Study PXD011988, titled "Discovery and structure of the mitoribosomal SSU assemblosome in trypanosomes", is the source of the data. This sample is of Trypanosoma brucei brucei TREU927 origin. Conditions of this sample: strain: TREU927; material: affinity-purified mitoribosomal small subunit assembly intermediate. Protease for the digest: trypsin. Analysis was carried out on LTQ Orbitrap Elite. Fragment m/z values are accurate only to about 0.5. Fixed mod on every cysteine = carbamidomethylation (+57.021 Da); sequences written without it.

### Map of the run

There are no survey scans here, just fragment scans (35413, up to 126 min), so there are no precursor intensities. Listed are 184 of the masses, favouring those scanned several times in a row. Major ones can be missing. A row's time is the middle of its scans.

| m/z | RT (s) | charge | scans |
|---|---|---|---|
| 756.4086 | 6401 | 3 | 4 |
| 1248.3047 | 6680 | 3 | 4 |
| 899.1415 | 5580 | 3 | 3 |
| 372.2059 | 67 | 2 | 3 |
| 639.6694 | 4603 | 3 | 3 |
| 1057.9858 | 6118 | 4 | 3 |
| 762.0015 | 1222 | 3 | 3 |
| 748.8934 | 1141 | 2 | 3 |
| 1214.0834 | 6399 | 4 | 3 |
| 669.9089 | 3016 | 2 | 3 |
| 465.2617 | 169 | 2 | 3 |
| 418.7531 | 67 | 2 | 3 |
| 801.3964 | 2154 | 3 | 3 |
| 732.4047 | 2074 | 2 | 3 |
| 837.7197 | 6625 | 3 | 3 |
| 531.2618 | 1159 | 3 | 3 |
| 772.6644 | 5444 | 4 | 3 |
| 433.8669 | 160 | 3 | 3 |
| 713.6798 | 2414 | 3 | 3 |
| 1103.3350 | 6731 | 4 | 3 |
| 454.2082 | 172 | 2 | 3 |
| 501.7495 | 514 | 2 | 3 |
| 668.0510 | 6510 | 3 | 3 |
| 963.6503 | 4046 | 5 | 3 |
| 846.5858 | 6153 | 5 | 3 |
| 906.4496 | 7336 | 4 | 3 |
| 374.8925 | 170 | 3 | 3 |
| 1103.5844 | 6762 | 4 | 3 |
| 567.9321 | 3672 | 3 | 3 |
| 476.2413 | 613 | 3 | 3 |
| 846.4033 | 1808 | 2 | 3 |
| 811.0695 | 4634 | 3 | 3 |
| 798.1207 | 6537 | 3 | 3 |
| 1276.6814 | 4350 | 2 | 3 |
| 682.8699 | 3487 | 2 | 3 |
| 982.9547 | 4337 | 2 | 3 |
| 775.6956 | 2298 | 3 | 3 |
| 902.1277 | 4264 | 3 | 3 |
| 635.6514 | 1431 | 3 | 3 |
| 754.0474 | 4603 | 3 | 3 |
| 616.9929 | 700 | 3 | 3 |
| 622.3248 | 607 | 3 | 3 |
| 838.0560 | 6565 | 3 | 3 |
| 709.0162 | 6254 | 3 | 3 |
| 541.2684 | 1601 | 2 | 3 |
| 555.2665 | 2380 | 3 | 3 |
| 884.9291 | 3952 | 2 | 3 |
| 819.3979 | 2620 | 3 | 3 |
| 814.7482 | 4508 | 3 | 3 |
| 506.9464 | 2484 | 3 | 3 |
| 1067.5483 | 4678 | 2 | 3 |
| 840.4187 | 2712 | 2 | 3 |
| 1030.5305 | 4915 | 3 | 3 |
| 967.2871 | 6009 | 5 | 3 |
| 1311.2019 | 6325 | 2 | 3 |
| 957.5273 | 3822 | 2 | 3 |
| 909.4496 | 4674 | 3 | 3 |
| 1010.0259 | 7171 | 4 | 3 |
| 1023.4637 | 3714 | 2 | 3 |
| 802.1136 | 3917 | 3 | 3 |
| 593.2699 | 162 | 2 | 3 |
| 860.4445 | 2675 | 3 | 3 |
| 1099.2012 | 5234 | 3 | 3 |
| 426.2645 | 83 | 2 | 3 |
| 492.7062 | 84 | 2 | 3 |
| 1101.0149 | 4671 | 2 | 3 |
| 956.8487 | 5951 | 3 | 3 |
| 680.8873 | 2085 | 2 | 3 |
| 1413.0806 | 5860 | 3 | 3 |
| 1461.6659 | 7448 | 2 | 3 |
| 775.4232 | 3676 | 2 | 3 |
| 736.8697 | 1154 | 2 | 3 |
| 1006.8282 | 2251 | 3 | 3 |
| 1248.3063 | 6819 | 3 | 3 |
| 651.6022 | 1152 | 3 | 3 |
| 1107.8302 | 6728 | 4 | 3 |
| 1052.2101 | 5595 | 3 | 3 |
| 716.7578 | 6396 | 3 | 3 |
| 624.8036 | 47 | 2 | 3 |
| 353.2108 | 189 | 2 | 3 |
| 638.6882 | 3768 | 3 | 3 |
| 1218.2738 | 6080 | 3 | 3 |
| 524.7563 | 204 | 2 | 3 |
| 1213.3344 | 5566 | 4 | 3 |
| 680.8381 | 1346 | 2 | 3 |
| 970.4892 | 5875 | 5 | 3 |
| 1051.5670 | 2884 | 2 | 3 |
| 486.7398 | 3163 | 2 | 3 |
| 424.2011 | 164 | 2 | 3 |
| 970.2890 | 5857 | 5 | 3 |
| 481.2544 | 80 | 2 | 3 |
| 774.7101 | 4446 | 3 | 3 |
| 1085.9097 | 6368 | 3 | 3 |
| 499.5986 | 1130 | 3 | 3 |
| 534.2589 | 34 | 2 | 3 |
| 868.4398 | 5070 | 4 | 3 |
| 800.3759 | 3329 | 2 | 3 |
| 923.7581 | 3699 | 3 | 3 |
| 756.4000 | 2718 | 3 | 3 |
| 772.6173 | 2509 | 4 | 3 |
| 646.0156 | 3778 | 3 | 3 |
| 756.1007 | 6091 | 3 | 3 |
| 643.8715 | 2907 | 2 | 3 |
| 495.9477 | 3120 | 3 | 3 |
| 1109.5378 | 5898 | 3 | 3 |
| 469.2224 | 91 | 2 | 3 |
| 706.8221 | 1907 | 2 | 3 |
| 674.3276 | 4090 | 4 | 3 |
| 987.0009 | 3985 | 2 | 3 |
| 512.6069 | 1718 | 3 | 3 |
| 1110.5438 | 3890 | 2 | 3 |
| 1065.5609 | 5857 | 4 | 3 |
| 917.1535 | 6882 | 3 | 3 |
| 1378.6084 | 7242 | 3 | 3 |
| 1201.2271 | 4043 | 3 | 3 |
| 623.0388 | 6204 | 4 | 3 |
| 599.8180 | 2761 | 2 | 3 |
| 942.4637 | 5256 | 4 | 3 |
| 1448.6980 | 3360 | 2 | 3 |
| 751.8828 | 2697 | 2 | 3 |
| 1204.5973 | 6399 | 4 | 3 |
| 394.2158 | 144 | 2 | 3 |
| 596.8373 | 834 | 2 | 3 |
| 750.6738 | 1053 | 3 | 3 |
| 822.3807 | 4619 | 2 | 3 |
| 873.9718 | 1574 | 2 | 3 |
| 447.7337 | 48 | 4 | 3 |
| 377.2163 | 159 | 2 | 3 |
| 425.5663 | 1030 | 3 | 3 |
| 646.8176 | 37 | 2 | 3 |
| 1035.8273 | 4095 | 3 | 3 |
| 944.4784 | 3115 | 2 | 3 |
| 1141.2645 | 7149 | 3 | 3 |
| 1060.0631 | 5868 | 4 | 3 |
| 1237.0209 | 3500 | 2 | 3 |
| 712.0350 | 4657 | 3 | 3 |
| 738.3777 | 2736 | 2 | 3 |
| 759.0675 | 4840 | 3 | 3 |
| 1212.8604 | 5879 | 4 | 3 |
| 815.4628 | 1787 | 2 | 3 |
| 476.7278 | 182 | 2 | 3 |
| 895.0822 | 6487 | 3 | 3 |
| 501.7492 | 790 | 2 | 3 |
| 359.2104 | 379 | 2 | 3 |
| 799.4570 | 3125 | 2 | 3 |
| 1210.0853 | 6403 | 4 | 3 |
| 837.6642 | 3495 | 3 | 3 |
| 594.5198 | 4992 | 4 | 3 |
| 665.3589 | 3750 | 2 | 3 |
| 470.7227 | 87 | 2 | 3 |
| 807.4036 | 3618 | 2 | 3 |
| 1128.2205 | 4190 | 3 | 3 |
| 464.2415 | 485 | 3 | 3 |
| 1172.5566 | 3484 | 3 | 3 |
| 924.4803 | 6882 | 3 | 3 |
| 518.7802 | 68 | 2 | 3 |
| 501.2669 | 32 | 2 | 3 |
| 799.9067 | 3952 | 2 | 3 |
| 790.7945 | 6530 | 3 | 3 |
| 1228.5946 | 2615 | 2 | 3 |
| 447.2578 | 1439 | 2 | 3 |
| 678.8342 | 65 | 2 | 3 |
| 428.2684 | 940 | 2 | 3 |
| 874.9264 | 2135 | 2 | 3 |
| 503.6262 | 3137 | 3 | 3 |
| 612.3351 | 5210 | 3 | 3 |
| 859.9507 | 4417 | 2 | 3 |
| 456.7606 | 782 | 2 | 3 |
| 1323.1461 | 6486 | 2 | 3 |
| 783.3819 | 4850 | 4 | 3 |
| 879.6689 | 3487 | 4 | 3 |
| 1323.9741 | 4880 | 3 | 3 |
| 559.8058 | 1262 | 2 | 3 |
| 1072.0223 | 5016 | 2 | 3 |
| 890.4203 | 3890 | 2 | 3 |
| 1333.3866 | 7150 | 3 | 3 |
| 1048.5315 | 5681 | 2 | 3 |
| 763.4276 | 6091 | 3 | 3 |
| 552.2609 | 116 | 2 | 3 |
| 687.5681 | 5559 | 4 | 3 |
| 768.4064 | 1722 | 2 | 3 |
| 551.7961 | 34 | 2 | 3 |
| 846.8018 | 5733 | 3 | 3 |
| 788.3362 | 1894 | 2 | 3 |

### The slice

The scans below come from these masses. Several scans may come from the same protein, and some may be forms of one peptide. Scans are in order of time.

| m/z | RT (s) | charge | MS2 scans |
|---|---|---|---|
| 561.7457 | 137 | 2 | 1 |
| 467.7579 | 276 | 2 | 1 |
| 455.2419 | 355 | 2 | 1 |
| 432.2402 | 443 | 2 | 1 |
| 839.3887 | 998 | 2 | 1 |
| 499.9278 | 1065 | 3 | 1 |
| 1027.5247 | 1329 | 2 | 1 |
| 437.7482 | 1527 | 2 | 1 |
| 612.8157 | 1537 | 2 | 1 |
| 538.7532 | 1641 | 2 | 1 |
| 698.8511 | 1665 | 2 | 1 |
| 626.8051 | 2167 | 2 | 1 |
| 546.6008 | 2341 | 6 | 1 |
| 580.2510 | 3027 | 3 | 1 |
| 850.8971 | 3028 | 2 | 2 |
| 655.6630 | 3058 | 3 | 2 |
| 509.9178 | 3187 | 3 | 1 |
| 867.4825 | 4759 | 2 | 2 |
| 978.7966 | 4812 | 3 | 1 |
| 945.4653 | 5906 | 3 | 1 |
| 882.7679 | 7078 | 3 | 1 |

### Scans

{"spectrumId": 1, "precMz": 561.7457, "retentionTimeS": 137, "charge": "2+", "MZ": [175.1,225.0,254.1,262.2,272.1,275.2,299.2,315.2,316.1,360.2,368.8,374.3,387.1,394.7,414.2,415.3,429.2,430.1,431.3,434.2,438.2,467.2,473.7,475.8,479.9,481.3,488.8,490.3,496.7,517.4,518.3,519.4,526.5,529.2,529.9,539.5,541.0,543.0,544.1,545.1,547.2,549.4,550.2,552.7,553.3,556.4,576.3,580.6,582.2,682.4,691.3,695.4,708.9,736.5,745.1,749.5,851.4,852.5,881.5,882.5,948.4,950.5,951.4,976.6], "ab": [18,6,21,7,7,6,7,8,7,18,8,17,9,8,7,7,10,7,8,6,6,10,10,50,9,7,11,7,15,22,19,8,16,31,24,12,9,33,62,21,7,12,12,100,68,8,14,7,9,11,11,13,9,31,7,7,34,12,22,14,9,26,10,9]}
Candidate: ATVDCSEGQR [almost certain, 99%]
Matched peaks:
- y1+, 175.1
- b3+, 272.1
- y3+, 360.2
- y6++, 368.8
- y8++, 475.8
- y9++, 526.5
- b5-H2O+, 529.2
- b5+, 547.2
- p-H2O++, 552.7
- y5+, 576.3
- y6+, 736.5
- y7+, 851.4
- y7+ iso1, 852.5
- b9+, 948.4
- y8+, 950.5
- y8+ iso1, 951.4

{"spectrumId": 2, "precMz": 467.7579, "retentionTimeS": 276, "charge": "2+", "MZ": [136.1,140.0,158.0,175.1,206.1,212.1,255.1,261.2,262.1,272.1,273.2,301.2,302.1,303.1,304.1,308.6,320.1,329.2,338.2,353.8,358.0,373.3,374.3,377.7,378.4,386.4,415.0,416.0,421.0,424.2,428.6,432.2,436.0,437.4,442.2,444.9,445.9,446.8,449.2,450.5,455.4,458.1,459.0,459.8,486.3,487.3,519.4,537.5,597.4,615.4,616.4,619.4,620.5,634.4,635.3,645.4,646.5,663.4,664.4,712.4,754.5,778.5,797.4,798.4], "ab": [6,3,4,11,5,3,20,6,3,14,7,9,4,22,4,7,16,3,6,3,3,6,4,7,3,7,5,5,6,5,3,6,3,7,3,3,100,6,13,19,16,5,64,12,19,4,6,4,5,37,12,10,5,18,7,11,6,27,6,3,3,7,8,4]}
Candidate: YRELTPR [almost certain, 99%]
Matched peaks:
- y1+, 175.1
- y2-NH3+, 255.1
- y2+, 272.1
- b2-NH3+, 303.1
- b2+, 320.1
- y3+, 373.3
- b3-NH3+, 432.2
- b3+, 449.2
- p-H2O++, 459.0
- y4+, 486.3
- y4+ iso1, 487.3
- y5-H2O+, 597.4
- y5+, 615.4
- y5+ iso1, 616.4
- b5-H2O+, 645.4
- b5-H2O+ iso1, 646.5
- b5+, 663.4
- b5+ iso1, 664.4
- y6-NH3+, 754.5

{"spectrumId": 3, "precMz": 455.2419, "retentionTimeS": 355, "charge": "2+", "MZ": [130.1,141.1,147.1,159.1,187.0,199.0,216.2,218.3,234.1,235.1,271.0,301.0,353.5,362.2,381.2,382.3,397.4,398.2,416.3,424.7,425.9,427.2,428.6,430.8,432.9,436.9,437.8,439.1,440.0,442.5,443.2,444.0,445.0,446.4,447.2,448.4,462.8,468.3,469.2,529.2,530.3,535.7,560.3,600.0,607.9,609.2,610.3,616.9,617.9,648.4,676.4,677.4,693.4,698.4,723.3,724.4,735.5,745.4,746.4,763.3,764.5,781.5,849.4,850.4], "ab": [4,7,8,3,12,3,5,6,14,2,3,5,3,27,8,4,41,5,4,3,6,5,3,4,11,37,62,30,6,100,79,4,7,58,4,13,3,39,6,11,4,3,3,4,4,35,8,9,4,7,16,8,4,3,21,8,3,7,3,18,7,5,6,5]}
Candidate: RGIDSFSK [highly likely, 95%]
Matched peaks:
- y1-NH3+, 130.1
- y1+, 147.1
- y2-H2O+, 216.2
- y2+, 234.1
- y3+, 381.2
- p-H2O++, 446.4
- y4+, 468.3
- y4+ iso1, 469.2
- b5+, 529.2
- b5+ iso1, 530.3
- a6+, 648.4
- b6+, 676.4
- b6+ iso1, 677.4
- b7-H2O+, 745.4
- b7+, 763.3
- b7+ iso1, 764.5

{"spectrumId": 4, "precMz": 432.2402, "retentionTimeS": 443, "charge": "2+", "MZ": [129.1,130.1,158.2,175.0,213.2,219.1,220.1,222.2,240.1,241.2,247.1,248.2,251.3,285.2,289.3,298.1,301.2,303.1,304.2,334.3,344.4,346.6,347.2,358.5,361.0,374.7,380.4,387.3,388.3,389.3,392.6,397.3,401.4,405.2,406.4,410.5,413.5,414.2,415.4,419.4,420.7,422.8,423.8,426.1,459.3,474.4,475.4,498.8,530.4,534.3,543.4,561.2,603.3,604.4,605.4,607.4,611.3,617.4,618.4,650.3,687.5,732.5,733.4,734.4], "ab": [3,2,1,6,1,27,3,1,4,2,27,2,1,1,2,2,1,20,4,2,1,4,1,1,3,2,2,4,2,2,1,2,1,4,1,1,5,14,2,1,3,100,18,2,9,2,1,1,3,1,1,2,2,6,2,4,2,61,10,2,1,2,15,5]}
Candidate: FVSAGVQR [almost certain, 99%]
Matched peaks:
- y1+, 175.0
- a2+, 219.1
- b2+, 247.1
- y2+, 303.1
- b3+, 334.3
- b4-H2O+, 387.3
- b4+, 405.2
- p-H2O++, 422.8
- y4+, 459.3
- y5+, 530.4
- y6+, 617.4
- y6+ iso1, 618.4

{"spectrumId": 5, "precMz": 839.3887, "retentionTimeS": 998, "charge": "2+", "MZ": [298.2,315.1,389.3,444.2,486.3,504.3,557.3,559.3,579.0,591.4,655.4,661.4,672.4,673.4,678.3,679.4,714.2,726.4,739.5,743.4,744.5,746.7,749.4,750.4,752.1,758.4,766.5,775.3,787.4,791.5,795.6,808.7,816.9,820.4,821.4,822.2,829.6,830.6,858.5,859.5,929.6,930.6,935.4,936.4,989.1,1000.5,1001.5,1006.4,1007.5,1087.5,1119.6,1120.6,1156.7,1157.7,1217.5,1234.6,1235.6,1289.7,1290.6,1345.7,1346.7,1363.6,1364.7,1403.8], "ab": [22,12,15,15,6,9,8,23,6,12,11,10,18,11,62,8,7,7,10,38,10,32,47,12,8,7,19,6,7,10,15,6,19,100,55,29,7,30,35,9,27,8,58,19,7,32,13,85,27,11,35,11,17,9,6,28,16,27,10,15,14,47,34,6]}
Candidate: WKEDLADAASSDNQK [almost certain, 99%]
Matched peaks:
- b2-NH3+, 298.2
- b2+, 315.1
- y3+, 389.3
- b3+, 444.2
- y4-H2O+, 486.3
- y4+, 504.3
- b4+, 559.3
- y5+, 591.4
- b5-NH3+, 655.4
- y6-NH3+, 661.4
- b5+, 672.4
- y6+, 678.3
- y6+ iso1, 679.4
- b6-NH3+, 726.4
- b6+, 743.4
- b6+ iso1, 744.5
- y14++, 746.7
- y7+, 749.4
- y7+ iso1, 750.4
- b14++, 766.5
- y8+, 820.4
- y8+ iso1, 821.4
- p-H2O++, 830.6
- b7+, 858.5
- b7+ iso1, 859.5
- b8+, 929.6
- b8+ iso1, 930.6
- y9+, 935.4
- y9+ iso1, 936.4
- b9+, 1000.5
- b9+ iso1, 1001.5
- y10+, 1006.4
- y10+ iso1, 1007.5
- b10+, 1087.5
- y11+, 1119.6
- y11+ iso1, 1120.6
- b11-H2O+, 1156.7
- b11-H2O+ iso1, 1157.7
- y12-NH3+, 1217.5
- y12+, 1234.6
- y12+ iso1, 1235.6
- b12+, 1289.7
- b12+ iso1, 1290.6
- y13-H2O+, 1345.7
- y13-H2O+ iso1, 1346.7
- y13+, 1363.6
- y13+ iso1, 1364.7
- b13+, 1403.8

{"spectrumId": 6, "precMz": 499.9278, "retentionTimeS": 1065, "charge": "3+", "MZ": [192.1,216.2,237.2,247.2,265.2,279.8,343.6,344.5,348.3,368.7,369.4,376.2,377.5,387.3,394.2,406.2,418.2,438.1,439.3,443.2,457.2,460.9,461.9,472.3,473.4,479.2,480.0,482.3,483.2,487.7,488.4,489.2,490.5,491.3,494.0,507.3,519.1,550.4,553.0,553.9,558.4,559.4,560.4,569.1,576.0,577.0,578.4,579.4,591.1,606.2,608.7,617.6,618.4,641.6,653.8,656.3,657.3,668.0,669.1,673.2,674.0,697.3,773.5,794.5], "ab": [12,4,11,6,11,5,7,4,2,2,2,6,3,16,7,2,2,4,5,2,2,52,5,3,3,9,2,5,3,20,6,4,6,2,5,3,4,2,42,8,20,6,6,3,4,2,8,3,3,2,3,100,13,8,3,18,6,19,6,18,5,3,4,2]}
Candidate: YTELAFSKPQASR [almost certain, 99%]
Matched peaks:
- a2+, 237.2
- b2-H2O+, 247.2
- b2+, 265.2
- b3-H2O+, 376.2
- y7++, 387.3
- b3+, 394.2
- y4-H2O+, 443.2
- y8++, 460.9
- b4+, 507.3
- y10++, 553.0
- y5+, 558.4
- y5+ iso1, 559.4
- b5+, 578.4
- b5+ iso1, 579.4
- y11++, 617.6
- y12++, 668.0
- y7+, 773.5

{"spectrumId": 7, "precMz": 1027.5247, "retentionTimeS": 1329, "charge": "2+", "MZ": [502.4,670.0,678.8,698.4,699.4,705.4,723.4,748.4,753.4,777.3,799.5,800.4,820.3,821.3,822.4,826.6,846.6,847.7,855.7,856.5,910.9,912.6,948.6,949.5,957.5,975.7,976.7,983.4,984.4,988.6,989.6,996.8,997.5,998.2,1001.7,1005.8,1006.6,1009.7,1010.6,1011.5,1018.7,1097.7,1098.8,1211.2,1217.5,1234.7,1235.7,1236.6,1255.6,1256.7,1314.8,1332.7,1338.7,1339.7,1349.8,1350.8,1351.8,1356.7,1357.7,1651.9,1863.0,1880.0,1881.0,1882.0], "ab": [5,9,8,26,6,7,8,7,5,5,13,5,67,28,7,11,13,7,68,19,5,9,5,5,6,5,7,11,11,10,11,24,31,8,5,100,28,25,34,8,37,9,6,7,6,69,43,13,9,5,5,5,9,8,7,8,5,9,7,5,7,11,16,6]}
Candidate: unassigned

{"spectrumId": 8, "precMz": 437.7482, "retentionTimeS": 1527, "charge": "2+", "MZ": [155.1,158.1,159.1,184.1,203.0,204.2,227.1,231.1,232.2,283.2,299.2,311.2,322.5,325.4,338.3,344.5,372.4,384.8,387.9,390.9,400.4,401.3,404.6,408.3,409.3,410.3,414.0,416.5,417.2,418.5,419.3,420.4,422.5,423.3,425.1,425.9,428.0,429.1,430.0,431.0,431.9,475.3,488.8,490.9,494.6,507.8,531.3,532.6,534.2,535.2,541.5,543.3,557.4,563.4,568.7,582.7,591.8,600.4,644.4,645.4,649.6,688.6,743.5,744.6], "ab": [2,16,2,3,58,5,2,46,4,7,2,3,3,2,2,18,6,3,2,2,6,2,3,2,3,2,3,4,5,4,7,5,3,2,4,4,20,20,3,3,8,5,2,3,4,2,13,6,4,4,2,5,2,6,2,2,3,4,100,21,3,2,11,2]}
Candidate: MVLMPVGK [almost certain, 98%]
Matched peaks:
- a2+, 203.0
- y2+, 204.2
- b2+, 231.1
- y4+, 400.4
- b4+, 475.3
- y5+, 531.3
- y6+, 644.4
- y6+ iso1, 645.4
- y7+, 743.5
- y7+ iso1, 744.6

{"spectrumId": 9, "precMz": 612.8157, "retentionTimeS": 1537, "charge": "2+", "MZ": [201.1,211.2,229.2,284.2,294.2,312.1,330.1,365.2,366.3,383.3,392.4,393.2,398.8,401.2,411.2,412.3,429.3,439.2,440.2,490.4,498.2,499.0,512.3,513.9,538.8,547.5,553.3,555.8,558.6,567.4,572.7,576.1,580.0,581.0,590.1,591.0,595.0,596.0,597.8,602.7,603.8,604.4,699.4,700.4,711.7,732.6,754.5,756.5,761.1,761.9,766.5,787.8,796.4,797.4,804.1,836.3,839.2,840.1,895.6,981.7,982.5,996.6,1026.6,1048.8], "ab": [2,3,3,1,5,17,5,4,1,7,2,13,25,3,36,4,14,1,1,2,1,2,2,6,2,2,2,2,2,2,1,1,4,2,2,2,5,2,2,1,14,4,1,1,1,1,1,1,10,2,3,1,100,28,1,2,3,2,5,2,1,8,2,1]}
Candidate: EVTVPPYYTR [almost certain, 99%]
Matched peaks:
- b2-H2O+, 211.2
- b2+, 229.2
- b3-H2O+, 312.1
- b3+, 330.1
- y6++, 398.8
- b4-H2O+, 411.2
- b4+, 429.3
- p-H2O++, 603.8
- y6+, 796.4
- y6+ iso1, 797.4
- y7+, 895.6
- y8+, 996.6

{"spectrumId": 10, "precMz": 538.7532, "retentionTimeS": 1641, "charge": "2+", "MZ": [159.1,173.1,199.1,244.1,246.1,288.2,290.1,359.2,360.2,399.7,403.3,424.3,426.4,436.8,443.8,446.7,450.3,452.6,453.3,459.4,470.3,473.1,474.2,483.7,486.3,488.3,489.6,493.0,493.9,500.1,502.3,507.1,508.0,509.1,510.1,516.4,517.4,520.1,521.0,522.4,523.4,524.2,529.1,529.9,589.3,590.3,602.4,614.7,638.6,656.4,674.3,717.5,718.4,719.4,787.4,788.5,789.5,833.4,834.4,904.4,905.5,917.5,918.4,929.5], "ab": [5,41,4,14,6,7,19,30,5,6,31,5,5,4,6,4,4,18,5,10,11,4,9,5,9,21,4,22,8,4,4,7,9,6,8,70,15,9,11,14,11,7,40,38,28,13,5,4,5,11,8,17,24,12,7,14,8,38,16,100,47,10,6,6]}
Candidate: TAADEWLDR [almost certain, 99%]
Matched peaks:
- imm. W, 159.1
- b2+, 173.1
- b3+, 244.1
- y2+, 290.1
- b4+, 359.2
- b4+ iso1, 360.2
- y3+, 403.3
- b5-H2O+, 470.3
- y8++ or b5+, 488.3
- y4+, 589.3
- y4+ iso1, 590.3
- b6+, 674.3
- y5+, 718.4
- y5+ iso1, 719.4
- b7+, 787.4
- y6+, 833.4
- y6+ iso1, 834.4
- y7+, 904.4
- y7+ iso1, 905.5

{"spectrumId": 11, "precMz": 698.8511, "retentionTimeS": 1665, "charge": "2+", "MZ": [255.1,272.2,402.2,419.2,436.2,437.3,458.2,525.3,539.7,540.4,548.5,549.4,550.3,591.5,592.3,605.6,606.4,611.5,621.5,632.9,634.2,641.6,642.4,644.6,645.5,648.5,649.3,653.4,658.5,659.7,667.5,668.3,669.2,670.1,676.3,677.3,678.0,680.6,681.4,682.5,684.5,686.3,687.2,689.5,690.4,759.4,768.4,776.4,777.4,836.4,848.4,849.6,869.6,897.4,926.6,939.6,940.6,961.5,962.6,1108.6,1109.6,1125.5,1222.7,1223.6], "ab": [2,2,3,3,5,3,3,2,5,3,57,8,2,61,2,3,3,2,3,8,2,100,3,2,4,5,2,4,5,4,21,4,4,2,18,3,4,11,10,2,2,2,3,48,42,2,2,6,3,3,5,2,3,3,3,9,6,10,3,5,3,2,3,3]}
Candidate: DADRYQVIFNR [almost certain, 99%]
Matched peaks:
- y2-NH3+, 272.2
- y3-NH3+, 419.2
- y3+, 436.2
- b4+, 458.2
- y8++, 548.5
- y4+, 549.4
- y4+ iso1, 550.3
- y10++, 641.6
- y5+, 648.5
- y5+ iso1, 649.3
- p-H2O++, 689.5
- y6-NH3+, 759.4
- y6+, 776.4
- y6+ iso1, 777.4
- b7+, 848.4
- b7+ iso1, 849.6
- y7+, 939.6
- y7+ iso1, 940.6
- b8+, 961.5
- b8+ iso1, 962.6
- b9+, 1108.6
- b9+ iso1, 1109.6
- b10+, 1222.7
- b10+ iso1, 1223.6

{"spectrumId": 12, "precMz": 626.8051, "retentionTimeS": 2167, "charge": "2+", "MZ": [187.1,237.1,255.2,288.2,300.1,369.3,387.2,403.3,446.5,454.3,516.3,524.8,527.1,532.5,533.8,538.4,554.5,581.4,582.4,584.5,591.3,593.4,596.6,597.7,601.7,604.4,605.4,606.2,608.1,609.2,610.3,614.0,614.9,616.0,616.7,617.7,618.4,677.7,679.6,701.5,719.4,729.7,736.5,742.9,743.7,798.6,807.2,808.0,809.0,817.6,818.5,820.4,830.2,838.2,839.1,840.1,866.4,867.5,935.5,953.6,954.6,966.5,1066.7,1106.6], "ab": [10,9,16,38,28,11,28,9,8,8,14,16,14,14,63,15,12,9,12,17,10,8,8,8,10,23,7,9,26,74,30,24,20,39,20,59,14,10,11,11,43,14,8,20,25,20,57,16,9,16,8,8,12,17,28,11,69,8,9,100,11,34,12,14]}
Candidate: DALSFDSQELK [almost certain, 99%]
Matched peaks:
- b2+, 187.1
- b3+, 300.1
- b4-H2O+, 369.3
- b4+, 387.2
- b5-H2O+, 516.3
- y9++, 533.8
- y5+, 604.4
- y5+ iso1, 605.4
- p-H2O++, 617.7
- y6+, 719.4
- b7+, 736.5
- y7+, 866.4
- y7+ iso1, 867.5
- y8-H2O+, 935.5
- y8+, 953.6
- y8+ iso1, 954.6
- y9+, 1066.7
- b10+, 1106.6

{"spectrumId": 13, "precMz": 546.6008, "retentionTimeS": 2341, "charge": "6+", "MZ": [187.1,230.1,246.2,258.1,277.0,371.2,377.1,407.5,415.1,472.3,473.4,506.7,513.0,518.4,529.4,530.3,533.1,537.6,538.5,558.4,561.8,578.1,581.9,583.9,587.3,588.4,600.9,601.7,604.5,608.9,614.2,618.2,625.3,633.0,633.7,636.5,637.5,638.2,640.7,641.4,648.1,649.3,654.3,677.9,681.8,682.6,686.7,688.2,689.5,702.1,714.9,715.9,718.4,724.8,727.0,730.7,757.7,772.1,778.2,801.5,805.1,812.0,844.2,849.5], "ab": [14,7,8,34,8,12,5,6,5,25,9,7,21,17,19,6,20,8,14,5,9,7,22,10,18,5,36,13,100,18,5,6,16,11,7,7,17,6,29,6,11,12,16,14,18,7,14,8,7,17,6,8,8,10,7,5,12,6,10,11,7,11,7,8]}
Candidate: unassigned

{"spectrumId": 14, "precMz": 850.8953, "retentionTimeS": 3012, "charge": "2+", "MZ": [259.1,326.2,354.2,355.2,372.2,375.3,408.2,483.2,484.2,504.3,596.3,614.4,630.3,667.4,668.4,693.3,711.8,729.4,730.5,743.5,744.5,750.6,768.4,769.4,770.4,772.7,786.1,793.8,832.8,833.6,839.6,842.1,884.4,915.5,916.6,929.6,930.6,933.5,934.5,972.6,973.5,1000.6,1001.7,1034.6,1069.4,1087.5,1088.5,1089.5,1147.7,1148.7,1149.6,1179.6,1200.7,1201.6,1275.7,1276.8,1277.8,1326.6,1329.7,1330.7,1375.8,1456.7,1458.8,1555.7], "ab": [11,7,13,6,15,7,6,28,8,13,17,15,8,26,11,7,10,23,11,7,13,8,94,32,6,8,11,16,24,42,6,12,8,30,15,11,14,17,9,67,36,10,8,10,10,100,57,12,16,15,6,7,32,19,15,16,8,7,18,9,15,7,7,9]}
Candidate: ELEELDGFTYEEVK [almost certain, 99%]
Matched peaks:
- b3-H2O+, 354.2
- b3+, 372.2
- y3+, 375.3
- b4-H2O+, 483.2
- b4-H2O+ iso1, 484.2
- y4+, 504.3
- b5-H2O+, 596.3
- b5+, 614.4
- y5+, 667.4
- y5+ iso1, 668.4
- b6+, 729.4
- b6+ iso1, 730.5
- y6+, 768.4
- y6+ iso1, 769.4
- p-H2O++, 842.1
- y7+, 915.5
- y7+ iso1, 916.6
- b8+, 933.5
- b8+ iso1, 934.5
- y8+, 972.6
- y8+ iso1, 973.5
- b9+, 1034.6
- y9+, 1087.5
- y9+ iso1, 1088.5
- b10-H2O+, 1179.6
- y10+, 1200.7
- y10+ iso1, 1201.6
- b11+, 1326.6
- y11+, 1329.7
- y11+ iso1, 1330.7
- y12+, 1458.8

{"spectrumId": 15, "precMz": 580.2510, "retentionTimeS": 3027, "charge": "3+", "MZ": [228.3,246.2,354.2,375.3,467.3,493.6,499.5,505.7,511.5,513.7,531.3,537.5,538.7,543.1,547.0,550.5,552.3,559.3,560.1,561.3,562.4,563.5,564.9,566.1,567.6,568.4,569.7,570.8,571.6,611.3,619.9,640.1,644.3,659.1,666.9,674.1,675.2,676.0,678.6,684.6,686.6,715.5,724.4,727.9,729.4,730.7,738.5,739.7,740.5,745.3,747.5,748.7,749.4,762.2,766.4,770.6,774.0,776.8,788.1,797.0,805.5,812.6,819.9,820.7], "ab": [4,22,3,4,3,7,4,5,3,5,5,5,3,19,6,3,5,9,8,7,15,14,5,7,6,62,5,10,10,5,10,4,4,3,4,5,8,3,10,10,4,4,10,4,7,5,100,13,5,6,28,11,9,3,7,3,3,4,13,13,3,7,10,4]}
Candidate: unidentified

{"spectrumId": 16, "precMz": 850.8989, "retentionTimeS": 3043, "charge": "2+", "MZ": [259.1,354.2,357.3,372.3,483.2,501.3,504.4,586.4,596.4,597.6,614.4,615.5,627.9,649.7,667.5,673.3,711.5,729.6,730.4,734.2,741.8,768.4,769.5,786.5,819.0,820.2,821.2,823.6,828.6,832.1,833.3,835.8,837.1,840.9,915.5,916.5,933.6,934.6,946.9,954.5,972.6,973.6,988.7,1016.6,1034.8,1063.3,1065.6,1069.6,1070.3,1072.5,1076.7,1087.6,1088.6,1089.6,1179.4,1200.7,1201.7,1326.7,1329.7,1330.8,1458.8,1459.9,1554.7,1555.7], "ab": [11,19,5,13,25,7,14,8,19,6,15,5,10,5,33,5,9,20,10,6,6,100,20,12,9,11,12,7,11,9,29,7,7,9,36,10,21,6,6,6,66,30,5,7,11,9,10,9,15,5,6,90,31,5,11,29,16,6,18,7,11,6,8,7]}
The same precursor as scan 14. Shared peaks include that scan's y5+, y6+, y7+, y8+, y9+, y10+, y11+ and y12+.
Candidate: ELEELDGFTYEEVK [almost certain, 99%]
Matched peaks:
- b3-H2O+, 354.2
- y3-H2O+, 357.3
- b3+, 372.3
- b4-H2O+, 483.2
- b4+, 501.3
- y4+, 504.4
- a5+, 586.4
- b5-H2O+, 596.4
- b5-H2O+ iso1, 597.6
- b5+, 614.4
- b5+ iso1, 615.5
- y5+, 667.5
- b6-H2O+, 711.5
- b6+, 729.6
- b6+ iso1, 730.4
- y6+, 768.4
- y6+ iso1, 769.5
- b7+, 786.5
- y7+, 915.5
- y7+ iso1, 916.5
- b8+, 933.6
- b8+ iso1, 934.6
- y8-H2O+, 954.5
- y8+, 972.6
- y8+ iso1, 973.6
- b9-H2O+, 1016.6
- y9-H2O+, 1069.6
- y9+, 1087.6
- y9+ iso1, 1088.6
- y10+, 1200.7
- y10+ iso1, 1201.7
- b11+, 1326.7
- y11+, 1329.7
- y11+ iso1, 1330.8
- y12+, 1458.8
- y12+ iso1, 1459.9
- b13+, 1554.7
- b13+ iso1, 1555.7

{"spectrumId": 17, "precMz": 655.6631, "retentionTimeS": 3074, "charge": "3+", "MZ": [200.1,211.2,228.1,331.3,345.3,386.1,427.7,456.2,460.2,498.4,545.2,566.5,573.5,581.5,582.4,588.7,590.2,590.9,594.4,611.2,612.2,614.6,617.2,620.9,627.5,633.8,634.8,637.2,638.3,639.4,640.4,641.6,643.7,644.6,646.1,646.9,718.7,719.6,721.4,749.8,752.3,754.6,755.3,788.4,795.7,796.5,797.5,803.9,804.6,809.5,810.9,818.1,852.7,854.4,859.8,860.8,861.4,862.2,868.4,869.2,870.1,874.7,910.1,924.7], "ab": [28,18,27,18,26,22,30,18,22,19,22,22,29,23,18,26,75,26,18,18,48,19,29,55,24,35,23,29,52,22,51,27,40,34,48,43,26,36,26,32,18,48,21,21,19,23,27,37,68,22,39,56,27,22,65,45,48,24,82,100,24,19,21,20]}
Candidate: not identified

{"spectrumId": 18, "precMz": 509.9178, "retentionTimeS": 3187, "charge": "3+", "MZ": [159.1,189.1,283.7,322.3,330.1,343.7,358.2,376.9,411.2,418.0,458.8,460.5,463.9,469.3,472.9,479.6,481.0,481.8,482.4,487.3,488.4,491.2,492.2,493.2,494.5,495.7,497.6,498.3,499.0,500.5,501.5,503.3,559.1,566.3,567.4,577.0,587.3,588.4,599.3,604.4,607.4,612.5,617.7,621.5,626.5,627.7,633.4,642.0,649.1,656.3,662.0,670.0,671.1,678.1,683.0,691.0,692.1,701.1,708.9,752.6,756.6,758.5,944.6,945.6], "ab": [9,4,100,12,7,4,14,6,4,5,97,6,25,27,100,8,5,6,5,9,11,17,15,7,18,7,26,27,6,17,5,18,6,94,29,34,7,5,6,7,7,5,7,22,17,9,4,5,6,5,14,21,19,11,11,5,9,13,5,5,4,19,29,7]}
Candidate: EFVERDWPFFR [highly likely, 90%]
Matched peaks:
- imm. W, 159.1
- y4++, 283.7
- y2+, 322.3
- b3-H2O+, 358.2
- y5++, 376.9
- y3+, 469.3
- b7-H2O++, 472.9
- b7++, 481.8
- b4-H2O+, 487.3
- y4+, 566.3
- y4+ iso1, 567.4
- y8++, 577.0
- y9++, 626.5
- b7-H2O+, 944.6
- b7-H2O+ iso1, 945.6

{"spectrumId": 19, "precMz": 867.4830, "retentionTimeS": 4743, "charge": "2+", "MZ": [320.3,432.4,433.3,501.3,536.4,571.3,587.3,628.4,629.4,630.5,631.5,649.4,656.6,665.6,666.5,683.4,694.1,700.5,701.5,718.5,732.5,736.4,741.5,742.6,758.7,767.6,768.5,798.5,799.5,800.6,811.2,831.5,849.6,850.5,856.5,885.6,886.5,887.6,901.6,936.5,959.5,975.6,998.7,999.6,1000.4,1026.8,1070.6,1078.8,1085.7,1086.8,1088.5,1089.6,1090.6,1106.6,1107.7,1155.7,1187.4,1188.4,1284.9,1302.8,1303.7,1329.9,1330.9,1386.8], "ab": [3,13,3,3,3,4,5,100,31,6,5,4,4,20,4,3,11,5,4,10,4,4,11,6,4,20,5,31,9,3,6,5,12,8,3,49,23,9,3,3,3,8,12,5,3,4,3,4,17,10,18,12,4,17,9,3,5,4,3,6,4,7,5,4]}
Candidate: ISFGPFSLSGLPVGSLR [almost certain, 99%]
Matched peaks:
- a3+, 320.3
- y4+, 432.4
- y4+ iso1, 433.3
- y6+, 628.4
- y6+ iso1, 629.4
- b6+, 649.4
- y13++, 665.6
- y14++, 694.1
- b7-H2O+, 718.5
- b7+, 736.4
- y7+, 741.5
- y7+ iso1, 742.6
- y15++, 767.6
- y8+, 798.5
- y8+ iso1, 799.5
- y16++, 811.2
- b8-H2O+, 831.5
- b8+, 849.6
- y9+, 885.6
- y9+ iso1, 886.5
- b9+, 936.5
- b10-H2O+, 975.6
- y10+, 998.7
- y10+ iso1, 999.6
- y11+, 1085.7
- y11+ iso1, 1086.8
- b11+, 1106.6
- b11+ iso1, 1107.7
- b13+, 1302.8
- b13+ iso1, 1303.7
- y13+, 1329.9
- y13+ iso1, 1330.9
- y14+, 1386.8

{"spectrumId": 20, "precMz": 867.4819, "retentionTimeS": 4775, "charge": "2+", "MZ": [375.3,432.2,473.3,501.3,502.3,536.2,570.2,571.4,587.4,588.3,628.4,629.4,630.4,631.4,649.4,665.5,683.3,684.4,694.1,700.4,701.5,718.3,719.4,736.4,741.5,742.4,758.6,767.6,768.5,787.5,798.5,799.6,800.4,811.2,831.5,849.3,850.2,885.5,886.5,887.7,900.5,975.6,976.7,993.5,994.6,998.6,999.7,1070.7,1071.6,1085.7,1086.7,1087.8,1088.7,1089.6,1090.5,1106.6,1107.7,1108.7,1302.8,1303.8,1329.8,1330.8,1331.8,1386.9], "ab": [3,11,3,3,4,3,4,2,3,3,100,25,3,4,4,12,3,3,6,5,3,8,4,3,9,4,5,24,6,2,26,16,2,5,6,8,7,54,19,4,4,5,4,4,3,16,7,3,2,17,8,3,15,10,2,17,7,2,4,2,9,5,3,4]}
The same precursor as scan 19. The peaks in common include scan 19's y9+, y10+, y11+, y13+, y13++, y14+, y14++ and y15++.
Candidate: ISFGPFSLSGLPVGSLR [almost certain, 99%]
Matched peaks:
- y3+, 375.3
- y4+, 432.2
- b5+, 502.3
- y6+, 628.4
- y6+ iso1, 629.4
- b6-H2O+, 631.4
- b6+, 649.4
- y13++, 665.5
- y14++, 694.1
- b7-H2O+, 718.3
- b7-H2O+ iso1, 719.4
- b7+, 736.4
- y7+, 741.5
- y7+ iso1, 742.4
- y15++, 767.6
- y8+, 798.5
- y8+ iso1, 799.6
- b8-H2O+, 831.5
- b8+, 849.3
- y9+, 885.5
- y9+ iso1, 886.5
- b10-H2O+, 975.6
- b10+, 993.5
- b10+ iso1, 994.6
- y10+, 998.6
- y10+ iso1, 999.7
- y11+, 1085.7
- y11+ iso1, 1086.7
- b11-H2O+, 1088.7
- b11-H2O+ iso1, 1089.6
- b11+, 1106.6
- b11+ iso1, 1107.7
- b13+, 1302.8
- b13+ iso1, 1303.8
- y13+, 1329.8
- y13+ iso1, 1330.8
- y14+, 1386.9

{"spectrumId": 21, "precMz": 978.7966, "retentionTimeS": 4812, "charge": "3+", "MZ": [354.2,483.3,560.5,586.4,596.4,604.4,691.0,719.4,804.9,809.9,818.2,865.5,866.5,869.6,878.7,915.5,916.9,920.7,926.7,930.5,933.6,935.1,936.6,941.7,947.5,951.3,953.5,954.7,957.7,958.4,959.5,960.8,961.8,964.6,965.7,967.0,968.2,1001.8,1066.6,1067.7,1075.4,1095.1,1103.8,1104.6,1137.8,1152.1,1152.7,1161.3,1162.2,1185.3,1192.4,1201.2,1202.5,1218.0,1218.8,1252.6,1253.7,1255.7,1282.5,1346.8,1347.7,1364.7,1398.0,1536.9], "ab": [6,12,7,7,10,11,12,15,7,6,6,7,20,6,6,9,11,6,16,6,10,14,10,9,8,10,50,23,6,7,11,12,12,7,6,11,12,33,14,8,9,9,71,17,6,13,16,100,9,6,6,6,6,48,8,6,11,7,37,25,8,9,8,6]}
Compared with scan 12, this peptide measures about 1681.77 Da heavier. Recurring here: scan 12's y5+, y6+, y7+, y8+ and y9+.
Candidate: ELEELDGFTYEEVKDALSFDSQELK [almost certain, 99%]
Matched peaks:
- b3-H2O+, 354.2
- b4-H2O+, 483.3
- b5-H2O+, 596.4
- y5+, 604.4
- y12++, 691.0
- y6+, 719.4
- y14++, 804.9
- y7+, 866.5
- y15++, 869.6
- b8-H2O+, 915.5
- b8+, 933.6
- b16++, 935.1
- y16++, 951.3
- y8+, 953.5
- y8+ iso1, 954.7
- y17++, 1001.8
- y9+, 1066.6
- y9+ iso1, 1067.7
- y18++, 1075.4
- y19++, 1103.8
- y10+, 1137.8
- y20-H2O++, 1152.1
- y20++, 1161.3
- y21++, 1218.0
- y11+, 1252.6
- y22++, 1282.5
- y23++, 1346.8

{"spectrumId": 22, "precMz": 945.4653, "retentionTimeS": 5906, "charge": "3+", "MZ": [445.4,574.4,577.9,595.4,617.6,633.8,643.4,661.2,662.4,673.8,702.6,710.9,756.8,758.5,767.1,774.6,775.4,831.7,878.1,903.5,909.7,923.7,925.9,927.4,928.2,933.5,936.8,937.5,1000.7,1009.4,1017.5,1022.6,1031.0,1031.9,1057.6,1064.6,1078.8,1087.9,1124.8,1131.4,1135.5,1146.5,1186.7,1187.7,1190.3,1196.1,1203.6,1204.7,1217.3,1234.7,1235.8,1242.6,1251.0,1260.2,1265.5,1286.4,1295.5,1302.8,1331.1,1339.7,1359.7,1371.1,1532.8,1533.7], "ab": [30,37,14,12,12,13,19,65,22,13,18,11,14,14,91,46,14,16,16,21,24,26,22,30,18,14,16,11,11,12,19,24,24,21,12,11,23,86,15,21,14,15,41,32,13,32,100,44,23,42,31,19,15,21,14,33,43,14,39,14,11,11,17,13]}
Candidate: DFFDFHAALAVLNAVGENELSEQAAR [almost certain, 99%]
Matched peaks:
- y4+, 445.4
- y5+, 574.4
- y6-H2O+, 643.4
- y6+, 661.2
- y6+ iso1, 662.4
- b14++, 767.1
- y7+, 774.6
- y8+, 903.5
- b17++, 909.7
- b8-H2O+ or y18-H2O++, 933.5
- y9+, 1017.5
- b19++, 1031.0
- b9+, 1064.6
- b20-H2O++, 1078.8
- b20++, 1087.9
- b21++, 1131.4
- b10+, 1135.5
- b22-H2O++ or y11-NH3+, 1186.7
- y11+, 1203.6
- y11+ iso1, 1204.7
- b11+, 1234.7
- b11+ iso1, 1235.8
- b24-H2O++ or y24++, 1286.4
- b24++, 1295.5
- y12+, 1302.8
- b25++, 1331.1
- b14+, 1532.8
- b14+ iso1, 1533.7

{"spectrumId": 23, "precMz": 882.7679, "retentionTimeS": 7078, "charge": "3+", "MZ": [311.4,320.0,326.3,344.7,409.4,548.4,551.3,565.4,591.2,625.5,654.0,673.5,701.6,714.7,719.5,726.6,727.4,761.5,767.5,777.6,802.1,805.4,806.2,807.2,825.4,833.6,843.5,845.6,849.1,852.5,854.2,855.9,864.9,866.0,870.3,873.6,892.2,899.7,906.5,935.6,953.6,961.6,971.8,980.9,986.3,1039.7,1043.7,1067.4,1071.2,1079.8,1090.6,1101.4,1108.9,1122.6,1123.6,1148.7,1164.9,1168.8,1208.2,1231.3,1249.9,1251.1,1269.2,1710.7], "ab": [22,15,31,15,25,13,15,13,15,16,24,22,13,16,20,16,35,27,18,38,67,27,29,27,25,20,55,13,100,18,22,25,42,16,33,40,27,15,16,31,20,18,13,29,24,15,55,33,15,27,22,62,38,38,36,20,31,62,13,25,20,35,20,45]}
Candidate: unknown

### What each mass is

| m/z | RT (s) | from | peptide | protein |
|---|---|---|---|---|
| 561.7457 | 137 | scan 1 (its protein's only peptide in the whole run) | ATVDCSEGQR | Uncharacterized protein (Q389N0) (rests on one peptide) |
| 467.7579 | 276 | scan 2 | YRELTPR | tRNA pseudouridine synthase A, putative (Q38AZ7) |
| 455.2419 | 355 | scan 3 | RGIDSFSK | ATPF1G |
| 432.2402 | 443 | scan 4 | FVSAGVQR | ATPF1G |
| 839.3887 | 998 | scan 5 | WKEDLADAASSDNQK | ATPF1G |
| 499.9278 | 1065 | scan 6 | YTELAFSKPQASR | ATPF1G |
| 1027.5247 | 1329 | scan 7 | not assigned | - |
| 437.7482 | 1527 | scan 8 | MVLMPVGK | ATPF1G |
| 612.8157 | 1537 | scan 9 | EVTVPPYYTR | tRNA pseudouridine synthase A, putative (Q38AZ7) |
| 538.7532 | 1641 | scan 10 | TAADEWLDR | tRNA pseudouridine synthase A, putative (Q38AZ7) |
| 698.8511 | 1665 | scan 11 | DADRYQVIFNR | ATPF1G |
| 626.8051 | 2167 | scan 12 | DALSFDSQELK | tRNA pseudouridine synthase A, putative (Q38AZ7) |
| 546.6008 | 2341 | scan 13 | not assigned | - |
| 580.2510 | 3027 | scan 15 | not assigned | - |
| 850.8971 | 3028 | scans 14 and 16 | ELEELDGFTYEEVK | tRNA pseudouridine synthase A, putative (Q38AZ7) |
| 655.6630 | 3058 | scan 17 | not assigned | - |
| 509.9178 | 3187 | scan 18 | EFVERDWPFFR | tRNA pseudouridine synthase A, putative (Q38AZ7) |
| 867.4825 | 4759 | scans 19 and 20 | ISFGPFSLSGLPVGSLR | tRNA pseudouridine synthase A, putative (Q38AZ7) |
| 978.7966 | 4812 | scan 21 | ELEELDGFTYEEVKDALSFDSQELK | tRNA pseudouridine synthase A, putative (Q38AZ7) |
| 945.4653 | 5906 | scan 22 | DFFDFHAALAVLNAVGENELSEQAAR | ATPF1G |
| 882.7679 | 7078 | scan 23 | not assigned | - |

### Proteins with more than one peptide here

- Scans 2, 9, 10, 12, 14, 16, 18, 19, 20 and 21: 8 peptides of tRNA pseudouridine synthase A, putative (Tb10.70.0780, Q38AZ7). These scans cover residues 550-576, 584-594 and 607-647 of its 688 residues.
- Scans 3, 4, 5, 6, 8, 11 and 22: 7 peptides of ATP synthase subunit gamma, mitochondrial (ATPF1G, A0A161CFW5). These scans cover residues 49-61, 102-117, 153-171, 183-197 and 216-241 of its 305 residues.